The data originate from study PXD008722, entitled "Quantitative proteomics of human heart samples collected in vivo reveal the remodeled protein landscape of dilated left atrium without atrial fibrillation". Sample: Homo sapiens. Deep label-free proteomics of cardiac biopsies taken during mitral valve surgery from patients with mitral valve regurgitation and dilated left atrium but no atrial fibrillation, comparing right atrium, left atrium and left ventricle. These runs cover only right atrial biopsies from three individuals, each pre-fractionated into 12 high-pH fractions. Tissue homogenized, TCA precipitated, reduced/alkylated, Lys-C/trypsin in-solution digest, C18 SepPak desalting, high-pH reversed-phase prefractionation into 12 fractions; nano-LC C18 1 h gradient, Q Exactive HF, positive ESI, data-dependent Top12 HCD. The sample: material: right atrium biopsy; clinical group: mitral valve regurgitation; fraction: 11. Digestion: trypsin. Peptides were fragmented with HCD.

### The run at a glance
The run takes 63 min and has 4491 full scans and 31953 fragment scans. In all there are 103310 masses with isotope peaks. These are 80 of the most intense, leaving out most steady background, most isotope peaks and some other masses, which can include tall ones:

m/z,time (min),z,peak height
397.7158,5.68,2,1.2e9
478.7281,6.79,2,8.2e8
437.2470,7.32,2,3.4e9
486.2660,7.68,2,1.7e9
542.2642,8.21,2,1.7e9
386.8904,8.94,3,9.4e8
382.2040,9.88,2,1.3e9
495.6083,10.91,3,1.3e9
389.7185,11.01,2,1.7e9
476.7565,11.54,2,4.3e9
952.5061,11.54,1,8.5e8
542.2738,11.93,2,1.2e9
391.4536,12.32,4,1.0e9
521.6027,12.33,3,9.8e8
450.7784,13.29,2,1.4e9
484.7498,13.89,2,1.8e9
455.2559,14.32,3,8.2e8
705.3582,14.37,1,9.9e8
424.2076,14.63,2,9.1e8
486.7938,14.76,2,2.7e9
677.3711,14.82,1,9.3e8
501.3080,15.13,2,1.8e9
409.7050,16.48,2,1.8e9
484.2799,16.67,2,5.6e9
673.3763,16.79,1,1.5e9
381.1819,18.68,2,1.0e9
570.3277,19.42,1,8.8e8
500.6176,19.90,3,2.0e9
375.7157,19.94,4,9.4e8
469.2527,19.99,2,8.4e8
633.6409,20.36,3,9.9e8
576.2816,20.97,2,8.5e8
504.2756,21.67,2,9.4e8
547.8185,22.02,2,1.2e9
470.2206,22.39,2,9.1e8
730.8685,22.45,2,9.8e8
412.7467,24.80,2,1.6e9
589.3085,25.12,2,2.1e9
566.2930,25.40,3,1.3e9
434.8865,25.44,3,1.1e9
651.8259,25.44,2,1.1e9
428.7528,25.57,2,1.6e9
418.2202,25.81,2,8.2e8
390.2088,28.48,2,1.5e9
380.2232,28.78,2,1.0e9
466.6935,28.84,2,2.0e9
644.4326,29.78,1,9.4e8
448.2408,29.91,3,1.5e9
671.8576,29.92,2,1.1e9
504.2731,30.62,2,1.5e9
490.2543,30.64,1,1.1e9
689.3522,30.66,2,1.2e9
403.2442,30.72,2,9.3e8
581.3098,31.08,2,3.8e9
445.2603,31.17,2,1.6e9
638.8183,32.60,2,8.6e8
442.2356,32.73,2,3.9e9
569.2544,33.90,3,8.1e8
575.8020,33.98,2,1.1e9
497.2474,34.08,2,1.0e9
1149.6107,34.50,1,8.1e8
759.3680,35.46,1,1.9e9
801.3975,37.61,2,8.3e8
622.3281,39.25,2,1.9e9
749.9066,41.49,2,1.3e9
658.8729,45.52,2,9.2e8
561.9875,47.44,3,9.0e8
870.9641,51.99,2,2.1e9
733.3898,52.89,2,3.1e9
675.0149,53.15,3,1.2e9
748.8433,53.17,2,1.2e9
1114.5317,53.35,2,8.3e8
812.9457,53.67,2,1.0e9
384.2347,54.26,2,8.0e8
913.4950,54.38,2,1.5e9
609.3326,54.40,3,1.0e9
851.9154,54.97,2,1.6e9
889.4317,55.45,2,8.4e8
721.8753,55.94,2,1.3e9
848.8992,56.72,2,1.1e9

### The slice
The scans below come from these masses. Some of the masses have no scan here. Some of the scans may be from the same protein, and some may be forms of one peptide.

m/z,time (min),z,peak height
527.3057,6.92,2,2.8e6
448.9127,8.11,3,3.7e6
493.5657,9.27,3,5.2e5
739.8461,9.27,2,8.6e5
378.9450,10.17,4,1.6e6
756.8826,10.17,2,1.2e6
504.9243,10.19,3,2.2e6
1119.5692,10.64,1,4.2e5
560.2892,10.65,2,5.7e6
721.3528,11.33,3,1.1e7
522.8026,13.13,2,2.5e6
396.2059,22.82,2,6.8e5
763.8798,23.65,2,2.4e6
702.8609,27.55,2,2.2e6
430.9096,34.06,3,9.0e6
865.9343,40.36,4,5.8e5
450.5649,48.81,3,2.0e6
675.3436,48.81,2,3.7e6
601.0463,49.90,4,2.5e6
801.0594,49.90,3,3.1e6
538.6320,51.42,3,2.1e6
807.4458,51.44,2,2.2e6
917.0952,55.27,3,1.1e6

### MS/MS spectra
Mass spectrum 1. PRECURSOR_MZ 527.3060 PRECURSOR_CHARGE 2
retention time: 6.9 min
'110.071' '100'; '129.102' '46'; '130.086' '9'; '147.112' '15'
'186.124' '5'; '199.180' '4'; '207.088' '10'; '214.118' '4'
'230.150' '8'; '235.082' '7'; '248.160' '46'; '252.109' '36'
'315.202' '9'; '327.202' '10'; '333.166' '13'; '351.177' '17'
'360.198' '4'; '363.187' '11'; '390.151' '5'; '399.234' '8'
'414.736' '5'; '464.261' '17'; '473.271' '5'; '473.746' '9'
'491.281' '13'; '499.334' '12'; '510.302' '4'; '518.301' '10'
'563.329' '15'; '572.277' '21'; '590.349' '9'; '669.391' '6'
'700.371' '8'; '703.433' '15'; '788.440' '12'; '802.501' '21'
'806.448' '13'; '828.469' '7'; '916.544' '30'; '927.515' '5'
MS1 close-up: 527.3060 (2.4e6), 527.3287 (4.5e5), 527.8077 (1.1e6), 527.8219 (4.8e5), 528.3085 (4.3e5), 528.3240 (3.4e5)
Assigned peaks:
110.071	H immonium
129.102	y1-H2O
130.086	y1-NH3
147.112	y1
186.124	int(NV-CO)
214.118	int(NV)
230.150	y2-H2O
235.082	b2-NH3
248.160	y2
252.109	b2
327.202	int(NVL)
333.166	b3-H2O
351.177	b3
363.187	y3
464.261	b4
473.271	y4-H2O
491.281	y4
518.301	parent-H2O++
563.329	b5
590.349	y5
703.433	y6
788.440	b7-H2O
802.501	y7
806.448	b7
916.544	y8
Sequence: HNVLVKDTK
Estimated confidence: very strong
Source protein: Junctophilin-2 (JPH2, Q9BR39)

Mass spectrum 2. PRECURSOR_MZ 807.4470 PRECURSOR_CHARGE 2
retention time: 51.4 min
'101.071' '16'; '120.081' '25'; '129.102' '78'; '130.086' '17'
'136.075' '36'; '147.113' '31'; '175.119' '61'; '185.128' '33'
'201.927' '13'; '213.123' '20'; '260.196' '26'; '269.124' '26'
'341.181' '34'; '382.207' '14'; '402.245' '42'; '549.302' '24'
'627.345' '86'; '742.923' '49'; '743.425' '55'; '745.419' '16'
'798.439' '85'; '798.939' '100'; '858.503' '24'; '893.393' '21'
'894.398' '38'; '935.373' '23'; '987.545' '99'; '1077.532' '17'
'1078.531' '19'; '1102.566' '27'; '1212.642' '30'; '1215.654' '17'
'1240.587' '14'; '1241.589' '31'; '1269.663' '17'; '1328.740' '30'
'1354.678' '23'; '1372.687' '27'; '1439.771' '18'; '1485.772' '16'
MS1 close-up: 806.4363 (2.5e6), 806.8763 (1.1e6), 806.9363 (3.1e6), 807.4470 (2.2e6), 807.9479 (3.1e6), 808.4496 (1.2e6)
Assigned peaks:
175.119	y1
269.124	b2-NH3
382.207	b3-NH3
402.245	y4
627.345	b5
742.923	y13++
743.425	y13++ M+1
745.419	y7
798.439	parent-H2O++
798.939	parent-NH3++
858.503	y8
987.545	y9
1102.566	y10
1212.642	b10
1215.654	y11
1269.663	b11
1328.740	y12
1439.771	b13
Sequence: ERLLDELTLEGVAR
Estimated confidence: very strong
Source protein: NAD-dependent protein deacetylase sirtuin-2 (SIRT2, Q8IXJ6)

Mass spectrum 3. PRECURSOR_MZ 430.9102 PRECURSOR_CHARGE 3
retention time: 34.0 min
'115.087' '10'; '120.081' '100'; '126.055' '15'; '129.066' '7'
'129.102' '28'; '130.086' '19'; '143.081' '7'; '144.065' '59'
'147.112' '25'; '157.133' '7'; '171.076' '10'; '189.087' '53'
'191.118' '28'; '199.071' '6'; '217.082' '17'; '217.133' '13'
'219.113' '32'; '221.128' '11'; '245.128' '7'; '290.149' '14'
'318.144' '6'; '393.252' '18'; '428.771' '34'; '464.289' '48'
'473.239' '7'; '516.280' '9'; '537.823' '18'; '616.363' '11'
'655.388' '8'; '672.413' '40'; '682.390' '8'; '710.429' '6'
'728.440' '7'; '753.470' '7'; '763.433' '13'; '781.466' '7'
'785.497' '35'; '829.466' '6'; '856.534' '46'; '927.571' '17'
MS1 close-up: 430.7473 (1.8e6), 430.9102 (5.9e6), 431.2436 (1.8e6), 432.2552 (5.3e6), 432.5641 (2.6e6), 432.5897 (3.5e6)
Assigned peaks:
115.087	int(AA-CO)
120.081	F immonium
129.102	y1-H2O
130.086	y1-NH3
143.081	int(AA)
147.112	y1
189.087	a2
191.118	int(FA-CO)
199.071	b2-H2O
217.082	b2
219.113	int(FA)
290.149	int(FAA)
393.252	y7++
428.771	y8++
464.289	y9++
537.823	y10++
655.388	y6-NH3
672.413	y6
785.497	y7
856.534	y8
927.571	y9
Sequence: DTFAALGRVNVK
Estimated confidence: very strong
Source protein: Myosin regulatory light chain 2, ventricular/cardiac muscle isoform (MYL2, P10916)

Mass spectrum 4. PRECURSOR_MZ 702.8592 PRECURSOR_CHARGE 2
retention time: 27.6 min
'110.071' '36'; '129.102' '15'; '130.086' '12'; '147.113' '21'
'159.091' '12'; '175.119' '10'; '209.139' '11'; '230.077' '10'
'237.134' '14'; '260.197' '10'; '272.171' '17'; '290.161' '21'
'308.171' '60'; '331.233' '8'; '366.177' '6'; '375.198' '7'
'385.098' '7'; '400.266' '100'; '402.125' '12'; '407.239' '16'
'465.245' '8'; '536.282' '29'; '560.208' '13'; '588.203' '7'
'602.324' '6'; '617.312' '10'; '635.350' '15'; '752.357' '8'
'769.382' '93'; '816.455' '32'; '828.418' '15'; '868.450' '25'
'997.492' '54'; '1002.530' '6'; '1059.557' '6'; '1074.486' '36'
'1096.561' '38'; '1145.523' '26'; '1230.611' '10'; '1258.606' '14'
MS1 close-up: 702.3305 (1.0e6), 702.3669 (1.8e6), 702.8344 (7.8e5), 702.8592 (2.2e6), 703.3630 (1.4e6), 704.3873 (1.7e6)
Assigned peaks:
129.102	y1-H2O
130.086	y1-NH3
147.113	y1
260.197	y2
331.233	y3
828.418	b8
1074.486	b10
1145.523	b11
1230.611	y12-H2O
1258.606	b12
Sequence: RVLGESGEMDALK
Estimated confidence: strong
Source protein: Sodium channel protein type 5 subunit alpha (SCN5A, Q14524)
Probably mixed in: DNDGWLTSDPRK, 2+, precursor 702.33. Ions: b2 230.077, y3 400.266, b4 402.125, b5 588.203, y5 602.324, y7 816.455, y8 1002.530, y9 1059.557

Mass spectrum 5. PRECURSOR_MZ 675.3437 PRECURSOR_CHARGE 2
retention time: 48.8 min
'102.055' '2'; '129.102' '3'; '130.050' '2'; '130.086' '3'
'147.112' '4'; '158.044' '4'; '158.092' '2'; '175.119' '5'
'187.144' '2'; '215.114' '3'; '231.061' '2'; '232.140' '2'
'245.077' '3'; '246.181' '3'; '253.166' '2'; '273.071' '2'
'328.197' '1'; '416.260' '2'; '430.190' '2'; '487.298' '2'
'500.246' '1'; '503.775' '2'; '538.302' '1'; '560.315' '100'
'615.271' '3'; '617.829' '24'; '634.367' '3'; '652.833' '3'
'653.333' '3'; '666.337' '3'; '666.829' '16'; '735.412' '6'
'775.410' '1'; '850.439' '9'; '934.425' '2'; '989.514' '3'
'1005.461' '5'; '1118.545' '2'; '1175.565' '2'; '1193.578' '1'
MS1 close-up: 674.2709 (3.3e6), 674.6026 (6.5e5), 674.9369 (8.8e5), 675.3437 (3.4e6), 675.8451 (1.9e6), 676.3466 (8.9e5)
Assigned peaks:
158.092	y1-NH3
175.119	y1
215.114	y2-NH3
231.061	b2
232.140	y2
328.197	y3-NH3
416.260	y4
487.298	y5
500.246	b4
503.775	y9++
560.315	y10++
615.271	b5
617.829	y11++
634.367	y6
666.337	parent-H2O++
666.829	parent-NH3++
735.412	y7
850.439	y8
934.425	b8
989.514	y9-NH3
1005.461	b9
1118.545	b10
1175.565	b11
Sequence: N(deam)DLRDTFAALGR
Estimated confidence: very strong
Source protein: Myosin regulatory light chain 2, ventricular/cardiac muscle isoform (MYL2, P10916)

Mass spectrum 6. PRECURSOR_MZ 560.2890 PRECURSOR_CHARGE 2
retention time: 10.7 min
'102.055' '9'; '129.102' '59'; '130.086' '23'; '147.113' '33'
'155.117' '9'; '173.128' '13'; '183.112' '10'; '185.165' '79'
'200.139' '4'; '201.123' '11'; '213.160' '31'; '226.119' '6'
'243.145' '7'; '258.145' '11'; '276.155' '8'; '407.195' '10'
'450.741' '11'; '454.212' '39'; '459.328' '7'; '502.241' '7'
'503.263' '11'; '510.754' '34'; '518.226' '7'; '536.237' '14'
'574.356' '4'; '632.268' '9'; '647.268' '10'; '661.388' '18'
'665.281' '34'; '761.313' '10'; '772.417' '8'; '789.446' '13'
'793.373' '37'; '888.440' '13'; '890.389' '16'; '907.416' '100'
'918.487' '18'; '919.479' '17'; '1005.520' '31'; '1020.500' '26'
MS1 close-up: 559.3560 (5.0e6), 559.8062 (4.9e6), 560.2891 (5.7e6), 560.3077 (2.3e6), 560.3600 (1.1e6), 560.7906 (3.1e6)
Assigned peaks:
102.055	E immonium
129.102	y1-H2O
130.086	y1-NH3
147.113	y1
185.165	a2
213.160	b2
243.145	int(NK)
258.145	y2-H2O
276.155	y2
407.195	y3
454.212	y7++
502.241	y8-NH3++
510.754	y8++
518.226	y4-H2O
536.237	y4
647.268	y5-H2O
665.281	y5
793.373	y6
890.389	y7-NH3
907.416	y7
1020.500	y8
Sequence: VLNKEEMEK
Estimated confidence: very strong
Source protein: Caspase-1 (CASP1, P29466)
Probably mixed in: ISEQSDAKLK, 2+, precursor 559.81. Ions: b2 201.123, y4 459.328, y5 574.356, y6 661.388, y7 789.446, y8 918.487, y9 1005.520

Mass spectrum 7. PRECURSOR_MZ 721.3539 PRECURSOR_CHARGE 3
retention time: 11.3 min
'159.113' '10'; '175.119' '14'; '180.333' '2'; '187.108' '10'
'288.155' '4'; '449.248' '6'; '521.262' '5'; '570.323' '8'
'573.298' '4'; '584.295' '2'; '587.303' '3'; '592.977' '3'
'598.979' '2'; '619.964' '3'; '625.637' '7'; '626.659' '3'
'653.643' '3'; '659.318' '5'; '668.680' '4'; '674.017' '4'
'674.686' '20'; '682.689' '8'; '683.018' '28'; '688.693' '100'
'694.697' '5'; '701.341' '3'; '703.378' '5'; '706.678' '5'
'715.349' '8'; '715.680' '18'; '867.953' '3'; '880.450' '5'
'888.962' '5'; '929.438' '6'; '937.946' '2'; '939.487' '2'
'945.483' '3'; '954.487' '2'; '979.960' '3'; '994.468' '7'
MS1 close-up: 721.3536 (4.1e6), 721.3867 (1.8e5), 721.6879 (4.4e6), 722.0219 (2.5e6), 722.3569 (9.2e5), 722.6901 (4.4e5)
Assigned peaks:
159.113	a2
175.119	y1
187.108	b2
288.155	b3
449.248	y8++
573.298	y5
584.295	b12-H3PO4++
625.637	y17+++
659.318	y18+++
688.693	parent-H3PO4+++
715.349	parent-H2O+++
715.680	parent-NH3+++
888.962	y17-H3PO4++
929.438	y17-NH3++
937.946	y17++
939.487	y18-H3PO4++
945.483	b19-H3PO4++
979.960	y18-NH3++
994.468	b19++
Sequence: SVTPSEGAGRRS(ph)PARPATER
Estimated confidence: moderate
Also possible: SVTPS(ph)EGAGRRSPARPATER, very weak
Source protein: Junctophilin-2 (JPH2, Q9BR39), if the peptide is right

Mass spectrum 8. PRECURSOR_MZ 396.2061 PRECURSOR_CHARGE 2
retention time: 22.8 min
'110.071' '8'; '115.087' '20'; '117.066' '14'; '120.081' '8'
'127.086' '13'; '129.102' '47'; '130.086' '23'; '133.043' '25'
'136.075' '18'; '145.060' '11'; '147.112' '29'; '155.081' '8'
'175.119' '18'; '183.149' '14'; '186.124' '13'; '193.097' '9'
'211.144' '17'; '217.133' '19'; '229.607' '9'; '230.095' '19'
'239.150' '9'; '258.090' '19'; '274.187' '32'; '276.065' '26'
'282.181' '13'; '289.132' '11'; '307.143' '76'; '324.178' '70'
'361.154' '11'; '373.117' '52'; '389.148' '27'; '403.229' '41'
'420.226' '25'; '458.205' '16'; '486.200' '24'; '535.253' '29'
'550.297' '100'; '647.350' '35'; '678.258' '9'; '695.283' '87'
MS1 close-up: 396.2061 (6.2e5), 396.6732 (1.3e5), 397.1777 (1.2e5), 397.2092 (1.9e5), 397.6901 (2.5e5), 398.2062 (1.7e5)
Assigned peaks:
117.066	a2
120.081	F immonium
145.060	b2
175.119	y1
274.187	y2
324.178	y5++
403.229	y3
550.297	y4
647.350	y5
Sequence: SGPFEVR
Estimated confidence: very strong
Source protein: Beclin 1-associated autophagy-related key regulator (ATG14, Q6ZNE5)

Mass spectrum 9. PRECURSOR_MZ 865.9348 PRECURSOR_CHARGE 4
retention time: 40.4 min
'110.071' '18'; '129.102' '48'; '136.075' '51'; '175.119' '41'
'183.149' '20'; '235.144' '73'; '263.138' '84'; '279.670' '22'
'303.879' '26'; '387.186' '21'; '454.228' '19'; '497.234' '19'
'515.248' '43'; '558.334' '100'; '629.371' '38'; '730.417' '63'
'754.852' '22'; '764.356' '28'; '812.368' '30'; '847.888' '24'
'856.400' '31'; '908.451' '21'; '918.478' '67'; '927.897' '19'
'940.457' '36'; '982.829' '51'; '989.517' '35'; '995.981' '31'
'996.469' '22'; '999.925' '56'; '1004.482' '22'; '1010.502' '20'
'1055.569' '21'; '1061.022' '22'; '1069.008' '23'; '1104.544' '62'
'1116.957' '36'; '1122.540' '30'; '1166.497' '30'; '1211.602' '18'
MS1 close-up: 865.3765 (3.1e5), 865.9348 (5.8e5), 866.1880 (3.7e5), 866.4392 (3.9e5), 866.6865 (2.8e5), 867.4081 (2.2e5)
Assigned peaks:
175.119	y1
279.670	y5++
387.186	b4
454.228	int(DQPL)
497.234	b5-H2O
515.248	b5
558.334	y5
629.371	y6
730.417	y7
908.451	y19-CH4SO++
918.478	y9
940.457	y19++
982.829	y29+++
989.517	y10
995.981	y20-NH3++
1004.482	y20++
1061.022	y21++
1104.544	y22++
1122.540	b11-H2O
1211.602	y24++
Sequence: LGTDQPLDQATISLQM(ox)GTNKGASQAGMTAPGTKR
Estimated confidence: strong
Source protein: Calponin-1 (CNN1, P51911)

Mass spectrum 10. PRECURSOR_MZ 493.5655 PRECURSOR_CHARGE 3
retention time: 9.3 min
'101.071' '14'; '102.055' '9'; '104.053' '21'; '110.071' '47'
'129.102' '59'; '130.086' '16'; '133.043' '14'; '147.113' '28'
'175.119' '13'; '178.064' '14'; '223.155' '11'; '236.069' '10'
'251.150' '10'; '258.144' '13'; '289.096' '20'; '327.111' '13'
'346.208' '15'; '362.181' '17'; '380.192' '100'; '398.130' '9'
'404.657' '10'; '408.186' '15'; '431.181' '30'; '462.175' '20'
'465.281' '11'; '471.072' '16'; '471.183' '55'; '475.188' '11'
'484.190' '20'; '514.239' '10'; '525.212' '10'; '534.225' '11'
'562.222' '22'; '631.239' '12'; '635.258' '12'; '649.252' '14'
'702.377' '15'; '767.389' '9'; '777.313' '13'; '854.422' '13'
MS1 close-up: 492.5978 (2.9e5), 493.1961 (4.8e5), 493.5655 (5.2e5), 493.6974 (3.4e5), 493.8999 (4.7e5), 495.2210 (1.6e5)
Assigned peaks:
101.071	Q immonium
102.055	E immonium
104.053	M immonium
129.102	y1-H2O
130.086	y1-NH3
133.043	a1
147.113	y1
258.144	y2-NH3
346.208	y3
431.181	b3
534.225	a4
562.222	b4
631.239	b5-H2O
649.252	b5
702.377	y6
777.313	b6
Sequence: C(cam)RNMSQEQVAQK
Estimated confidence: very strong
Source protein: Nondiscriminating glutamyl-tRNA synthetase EARS2, mitochondrial (EARS2, Q5JPH6)

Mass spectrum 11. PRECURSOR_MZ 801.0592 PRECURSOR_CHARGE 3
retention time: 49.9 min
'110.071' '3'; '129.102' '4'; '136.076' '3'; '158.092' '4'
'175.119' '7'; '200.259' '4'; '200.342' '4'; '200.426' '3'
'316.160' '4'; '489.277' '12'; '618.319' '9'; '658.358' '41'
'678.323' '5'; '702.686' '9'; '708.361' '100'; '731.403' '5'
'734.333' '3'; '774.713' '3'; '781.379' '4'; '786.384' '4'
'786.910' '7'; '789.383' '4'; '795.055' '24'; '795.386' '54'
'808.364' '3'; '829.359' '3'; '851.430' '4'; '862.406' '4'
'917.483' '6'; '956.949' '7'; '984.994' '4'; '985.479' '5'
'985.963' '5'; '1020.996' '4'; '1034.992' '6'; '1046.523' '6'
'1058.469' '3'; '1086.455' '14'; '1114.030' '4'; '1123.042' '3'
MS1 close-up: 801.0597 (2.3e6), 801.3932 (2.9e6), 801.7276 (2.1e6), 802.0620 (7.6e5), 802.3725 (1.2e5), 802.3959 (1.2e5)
Assigned peaks:
110.071	H immonium
136.076	Y immonium
158.092	y1-NH3
175.119	y1
316.160	y3-NH3
489.277	y5
618.319	y6
658.358	y11++
678.323	b10++
708.361	y17+++
731.403	y7
734.333	b11-NH3++
786.910	y13++
795.055	parent-H2O+++
795.386	parent-NH3+++
829.359	b6
851.430	y14++
917.483	y8
956.949	b14++
984.994	y16-NH3++
1034.992	b16++
1046.523	y9
1058.469	a8
1086.455	b8
1114.030	b18++
Sequence: YDHQREQELREWIEGVTGR
Estimated confidence: very strong
Source protein: Calponin-1 (CNN1, P51911)

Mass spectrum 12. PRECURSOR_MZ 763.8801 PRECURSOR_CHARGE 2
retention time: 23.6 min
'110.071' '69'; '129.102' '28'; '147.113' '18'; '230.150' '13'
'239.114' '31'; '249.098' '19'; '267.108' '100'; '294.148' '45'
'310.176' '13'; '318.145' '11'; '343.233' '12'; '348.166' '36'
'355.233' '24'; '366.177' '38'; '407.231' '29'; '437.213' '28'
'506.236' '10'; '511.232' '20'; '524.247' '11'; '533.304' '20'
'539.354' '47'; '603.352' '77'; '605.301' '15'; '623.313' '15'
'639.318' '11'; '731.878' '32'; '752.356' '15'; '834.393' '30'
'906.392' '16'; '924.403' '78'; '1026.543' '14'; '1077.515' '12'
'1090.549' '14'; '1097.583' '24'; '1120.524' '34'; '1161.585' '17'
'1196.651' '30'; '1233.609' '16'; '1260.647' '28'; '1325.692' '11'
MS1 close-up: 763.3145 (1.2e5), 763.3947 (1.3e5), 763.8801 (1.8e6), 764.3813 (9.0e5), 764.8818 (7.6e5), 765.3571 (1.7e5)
Assigned peaks:
110.071	H immonium
129.102	y1-H2O
147.113	y1
230.150	y2-CH4SO
239.114	a2
249.098	b2-H2O
267.108	b2
294.148	y2
343.233	y3-CH4SO
348.166	b3-H2O
366.177	b3
407.231	y3
437.213	b4
506.236	b5-H2O
511.232	b10++
524.247	b5
539.354	y5-CH4SO
603.352	y5
605.301	b6-H2O
623.313	b6
731.878	parent-CH4SO++
752.356	b7
906.392	b9-H2O
924.403	b9
1026.543	y10-CH4SO
1090.549	y10
1097.583	y11-CH4SO
1120.524	b11
1161.585	y11
1196.651	y12-CH4SO
1233.609	b12
1260.647	y12
1325.692	y13-CH4SO
Sequence: HEVASVEGDPVIM(ox)K
Estimated confidence: very strong
Source protein: Nondiscriminating glutamyl-tRNA synthetase EARS2, mitochondrial (EARS2, Q5JPH6)

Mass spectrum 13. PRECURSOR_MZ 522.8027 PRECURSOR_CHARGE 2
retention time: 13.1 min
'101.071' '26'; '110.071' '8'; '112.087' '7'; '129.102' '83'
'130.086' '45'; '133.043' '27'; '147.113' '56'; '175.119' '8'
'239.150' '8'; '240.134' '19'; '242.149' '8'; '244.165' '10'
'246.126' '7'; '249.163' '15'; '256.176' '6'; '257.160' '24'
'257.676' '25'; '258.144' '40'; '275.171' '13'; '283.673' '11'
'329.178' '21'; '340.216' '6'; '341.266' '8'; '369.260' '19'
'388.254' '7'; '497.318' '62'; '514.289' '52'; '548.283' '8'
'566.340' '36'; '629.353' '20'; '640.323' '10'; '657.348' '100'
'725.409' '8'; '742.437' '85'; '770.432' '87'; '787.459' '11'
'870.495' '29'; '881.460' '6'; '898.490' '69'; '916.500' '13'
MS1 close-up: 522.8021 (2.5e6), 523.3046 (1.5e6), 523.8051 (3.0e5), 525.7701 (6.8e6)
Assigned peaks:
101.071	Q immonium
112.087	R-NH3 immonium
129.102	y1-H2O
130.086	y1-NH3
133.043	C(cam) immonium
147.113	y1
239.150	b2-NH3
242.149	int(IQ)
249.163	b4++
256.176	b2
257.160	y2-H2O
258.144	y2-NH3
275.171	y2
329.178	b5++
341.266	a3
369.260	b3
388.254	y3
497.318	b4
514.289	parent-NH3++
548.283	y4
629.353	a5
640.323	b5-NH3
657.348	b5
742.437	a6
770.432	b6
870.495	a7
881.460	b7-NH3
898.490	b7
Sequence: RVIQC(cam)LQK
Estimated confidence: very strong
Source protein: AFG1-like ATPase (AFG1L, Q8WV93)

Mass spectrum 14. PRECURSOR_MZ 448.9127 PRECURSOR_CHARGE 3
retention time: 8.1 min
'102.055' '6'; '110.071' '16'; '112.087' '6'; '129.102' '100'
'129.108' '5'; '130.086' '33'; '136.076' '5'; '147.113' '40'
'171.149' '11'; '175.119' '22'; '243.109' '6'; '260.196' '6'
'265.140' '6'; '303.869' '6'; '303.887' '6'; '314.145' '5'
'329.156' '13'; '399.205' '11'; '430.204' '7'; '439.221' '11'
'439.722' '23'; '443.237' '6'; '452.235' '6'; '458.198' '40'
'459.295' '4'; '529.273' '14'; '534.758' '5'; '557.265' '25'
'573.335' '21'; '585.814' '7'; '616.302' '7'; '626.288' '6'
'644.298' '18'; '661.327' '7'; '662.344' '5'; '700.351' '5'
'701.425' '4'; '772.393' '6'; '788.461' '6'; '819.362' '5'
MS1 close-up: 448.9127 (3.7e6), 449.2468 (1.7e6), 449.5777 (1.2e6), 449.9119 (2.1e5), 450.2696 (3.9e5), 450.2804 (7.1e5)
Assigned peaks:
102.055	E immonium
112.087	R-NH3 immonium
129.102	y1-H2O
130.086	y1-NH3
147.113	y1
243.109	int(NQ)
260.196	y2
314.145	int(NQA)
329.156	b3
430.204	a4
443.237	parent-NH3+++
458.198	b4
459.295	y4
529.273	a5
534.758	b10-NH3++
557.265	b5
573.335	y5
616.302	a6
626.288	b6-H2O
644.298	b6
701.425	y6
772.393	b7
788.461	y7
Sequence: GRDEVSKNQALK
Estimated confidence: very strong
Source protein: Protein CDV3 homolog (CDV3, Q9UKY7)

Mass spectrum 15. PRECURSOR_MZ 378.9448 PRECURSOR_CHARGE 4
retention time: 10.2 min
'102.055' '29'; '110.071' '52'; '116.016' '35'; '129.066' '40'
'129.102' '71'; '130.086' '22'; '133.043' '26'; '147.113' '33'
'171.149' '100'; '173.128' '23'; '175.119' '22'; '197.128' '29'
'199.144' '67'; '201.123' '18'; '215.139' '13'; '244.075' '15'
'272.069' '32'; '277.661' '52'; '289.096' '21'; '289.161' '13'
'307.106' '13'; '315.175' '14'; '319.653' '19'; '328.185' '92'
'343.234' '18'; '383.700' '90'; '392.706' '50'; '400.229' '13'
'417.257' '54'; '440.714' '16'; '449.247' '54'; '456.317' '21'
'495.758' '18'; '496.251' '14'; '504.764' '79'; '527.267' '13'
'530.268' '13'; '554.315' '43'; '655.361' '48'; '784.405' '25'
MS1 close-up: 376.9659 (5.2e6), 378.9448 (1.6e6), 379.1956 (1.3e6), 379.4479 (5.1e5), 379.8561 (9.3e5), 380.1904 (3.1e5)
Assigned peaks:
102.055	E immonium
110.071	H immonium
129.102	y1-H2O
130.086	y1-NH3
133.043	C(cam) immonium
147.113	y1
171.149	a2
199.144	b2
277.661	y4++
289.096	int(C(cam)Q)
328.185	b3
383.700	y6-H2O++
392.706	y6++
400.229	y3-NH3
417.257	y3
449.247	y7++
504.764	y8-NH3++
554.315	y4
655.361	y5
784.405	y6
Sequence: VVEC(cam)QLETHNRK
Estimated confidence: very strong
Source protein: Serine/threonine-protein kinase WNK1 (WNK1, Q9H4A3)

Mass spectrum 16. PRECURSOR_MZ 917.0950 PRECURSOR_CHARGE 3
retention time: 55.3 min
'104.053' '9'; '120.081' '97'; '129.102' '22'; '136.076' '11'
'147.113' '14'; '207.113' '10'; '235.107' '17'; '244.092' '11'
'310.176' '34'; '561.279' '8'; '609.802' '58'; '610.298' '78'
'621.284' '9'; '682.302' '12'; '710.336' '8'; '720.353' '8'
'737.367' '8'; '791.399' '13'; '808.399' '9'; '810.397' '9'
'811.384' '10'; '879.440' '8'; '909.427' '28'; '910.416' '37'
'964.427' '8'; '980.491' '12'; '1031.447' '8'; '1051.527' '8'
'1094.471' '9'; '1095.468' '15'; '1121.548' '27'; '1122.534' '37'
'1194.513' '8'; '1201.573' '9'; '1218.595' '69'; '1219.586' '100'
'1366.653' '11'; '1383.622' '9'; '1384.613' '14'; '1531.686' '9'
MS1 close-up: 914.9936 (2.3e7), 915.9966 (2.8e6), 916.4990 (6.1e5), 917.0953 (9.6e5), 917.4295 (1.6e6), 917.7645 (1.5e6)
Assigned peaks:
104.053	M immonium
120.081	F immonium
129.102	y1-H2O
136.076	Y immonium
147.113	y1
207.113	a2
235.107	b2
310.176	y2
561.279	y10++
609.802	y11++
621.284	b5
710.336	y13-NH3++
720.353	b6
810.397	y7
964.427	b8
1095.468	b9
1121.548	y10
1201.573	y11-NH3
1218.595	y11
1384.613	b12
1531.686	b13
Sequence: FSKEEVDQ(deam)MFAAFPPDVTGNLDYK
Estimated confidence: strong
Source protein: Myosin regulatory light chain 2, ventricular/cardiac muscle isoform (MYL2, P10916)

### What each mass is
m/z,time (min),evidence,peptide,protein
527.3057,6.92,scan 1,HNVLVKDTK,JPH2
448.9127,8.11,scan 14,GRDEVSKNQALK,CDV3
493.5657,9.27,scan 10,C(cam)RNMSQEQVAQK,EARS2
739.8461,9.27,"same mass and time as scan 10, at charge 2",C(cam)RNMSQEQVAQK,EARS2
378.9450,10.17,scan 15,VVEC(cam)QLETHNRK,WNK1
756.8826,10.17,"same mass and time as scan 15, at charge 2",VVEC(cam)QLETHNRK,WNK1
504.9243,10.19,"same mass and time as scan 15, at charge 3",VVEC(cam)QLETHNRK,WNK1
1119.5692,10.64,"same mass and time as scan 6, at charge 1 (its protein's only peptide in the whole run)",VLNKEEMEK,CASP1 (rests on one peptide)
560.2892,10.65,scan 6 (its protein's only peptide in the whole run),VLNKEEMEK,CASP1 (rests on one peptide)
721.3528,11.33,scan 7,SVTPSEGAGRRS(ph)PARPATER (uncertain),"JPH2, if the peptide is right"
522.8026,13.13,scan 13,RVIQC(cam)LQK,AFG1L
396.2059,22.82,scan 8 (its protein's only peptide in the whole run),SGPFEVR,ATG14 (rests on one peptide)
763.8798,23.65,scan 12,HEVASVEGDPVIM(ox)K,EARS2
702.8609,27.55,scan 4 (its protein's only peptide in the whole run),RVLGESGEMDALK,SCN5A (rests on one peptide)
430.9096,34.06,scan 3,DTFAALGRVNVK,MYL2
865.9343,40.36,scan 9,LGTDQPLDQATISLQM(ox)GTNKGASQAGMTAPGTKR,CNN1
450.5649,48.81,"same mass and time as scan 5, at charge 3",N(deam)DLRDTFAALGR,MYL2
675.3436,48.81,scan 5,N(deam)DLRDTFAALGR,MYL2
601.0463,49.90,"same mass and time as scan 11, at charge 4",YDHQREQELREWIEGVTGR,CNN1
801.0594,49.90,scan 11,YDHQREQELREWIEGVTGR,CNN1
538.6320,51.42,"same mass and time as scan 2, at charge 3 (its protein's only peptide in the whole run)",ERLLDELTLEGVAR,SIRT2 (rests on one peptide)
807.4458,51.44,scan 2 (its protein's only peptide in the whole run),ERLLDELTLEGVAR,SIRT2 (rests on one peptide)
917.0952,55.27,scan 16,FSKEEVDQ(deam)MFAAFPPDVTGNLDYK,MYL2

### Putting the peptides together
- Scans 3, 5 and 16: 3 peptides of Myosin regulatory light chain 2, ventricular/cardiac muscle isoform (MYL2, P10916). These scans cover residues 47-62 and 130-153 of its 166 residues.
- Scans 9 and 11: 2 peptides of Calponin-1 (CNN1, P51911). These scans cover residues 26-44 and 193-226 of its 297 residues.
- Scans 10 and 12: 2 peptides of Nondiscriminating glutamyl-tRNA synthetase EARS2, mitochondrial (EARS2, Q5JPH6). These scans cover residues 167-178 and 208-221 of its 523 residues.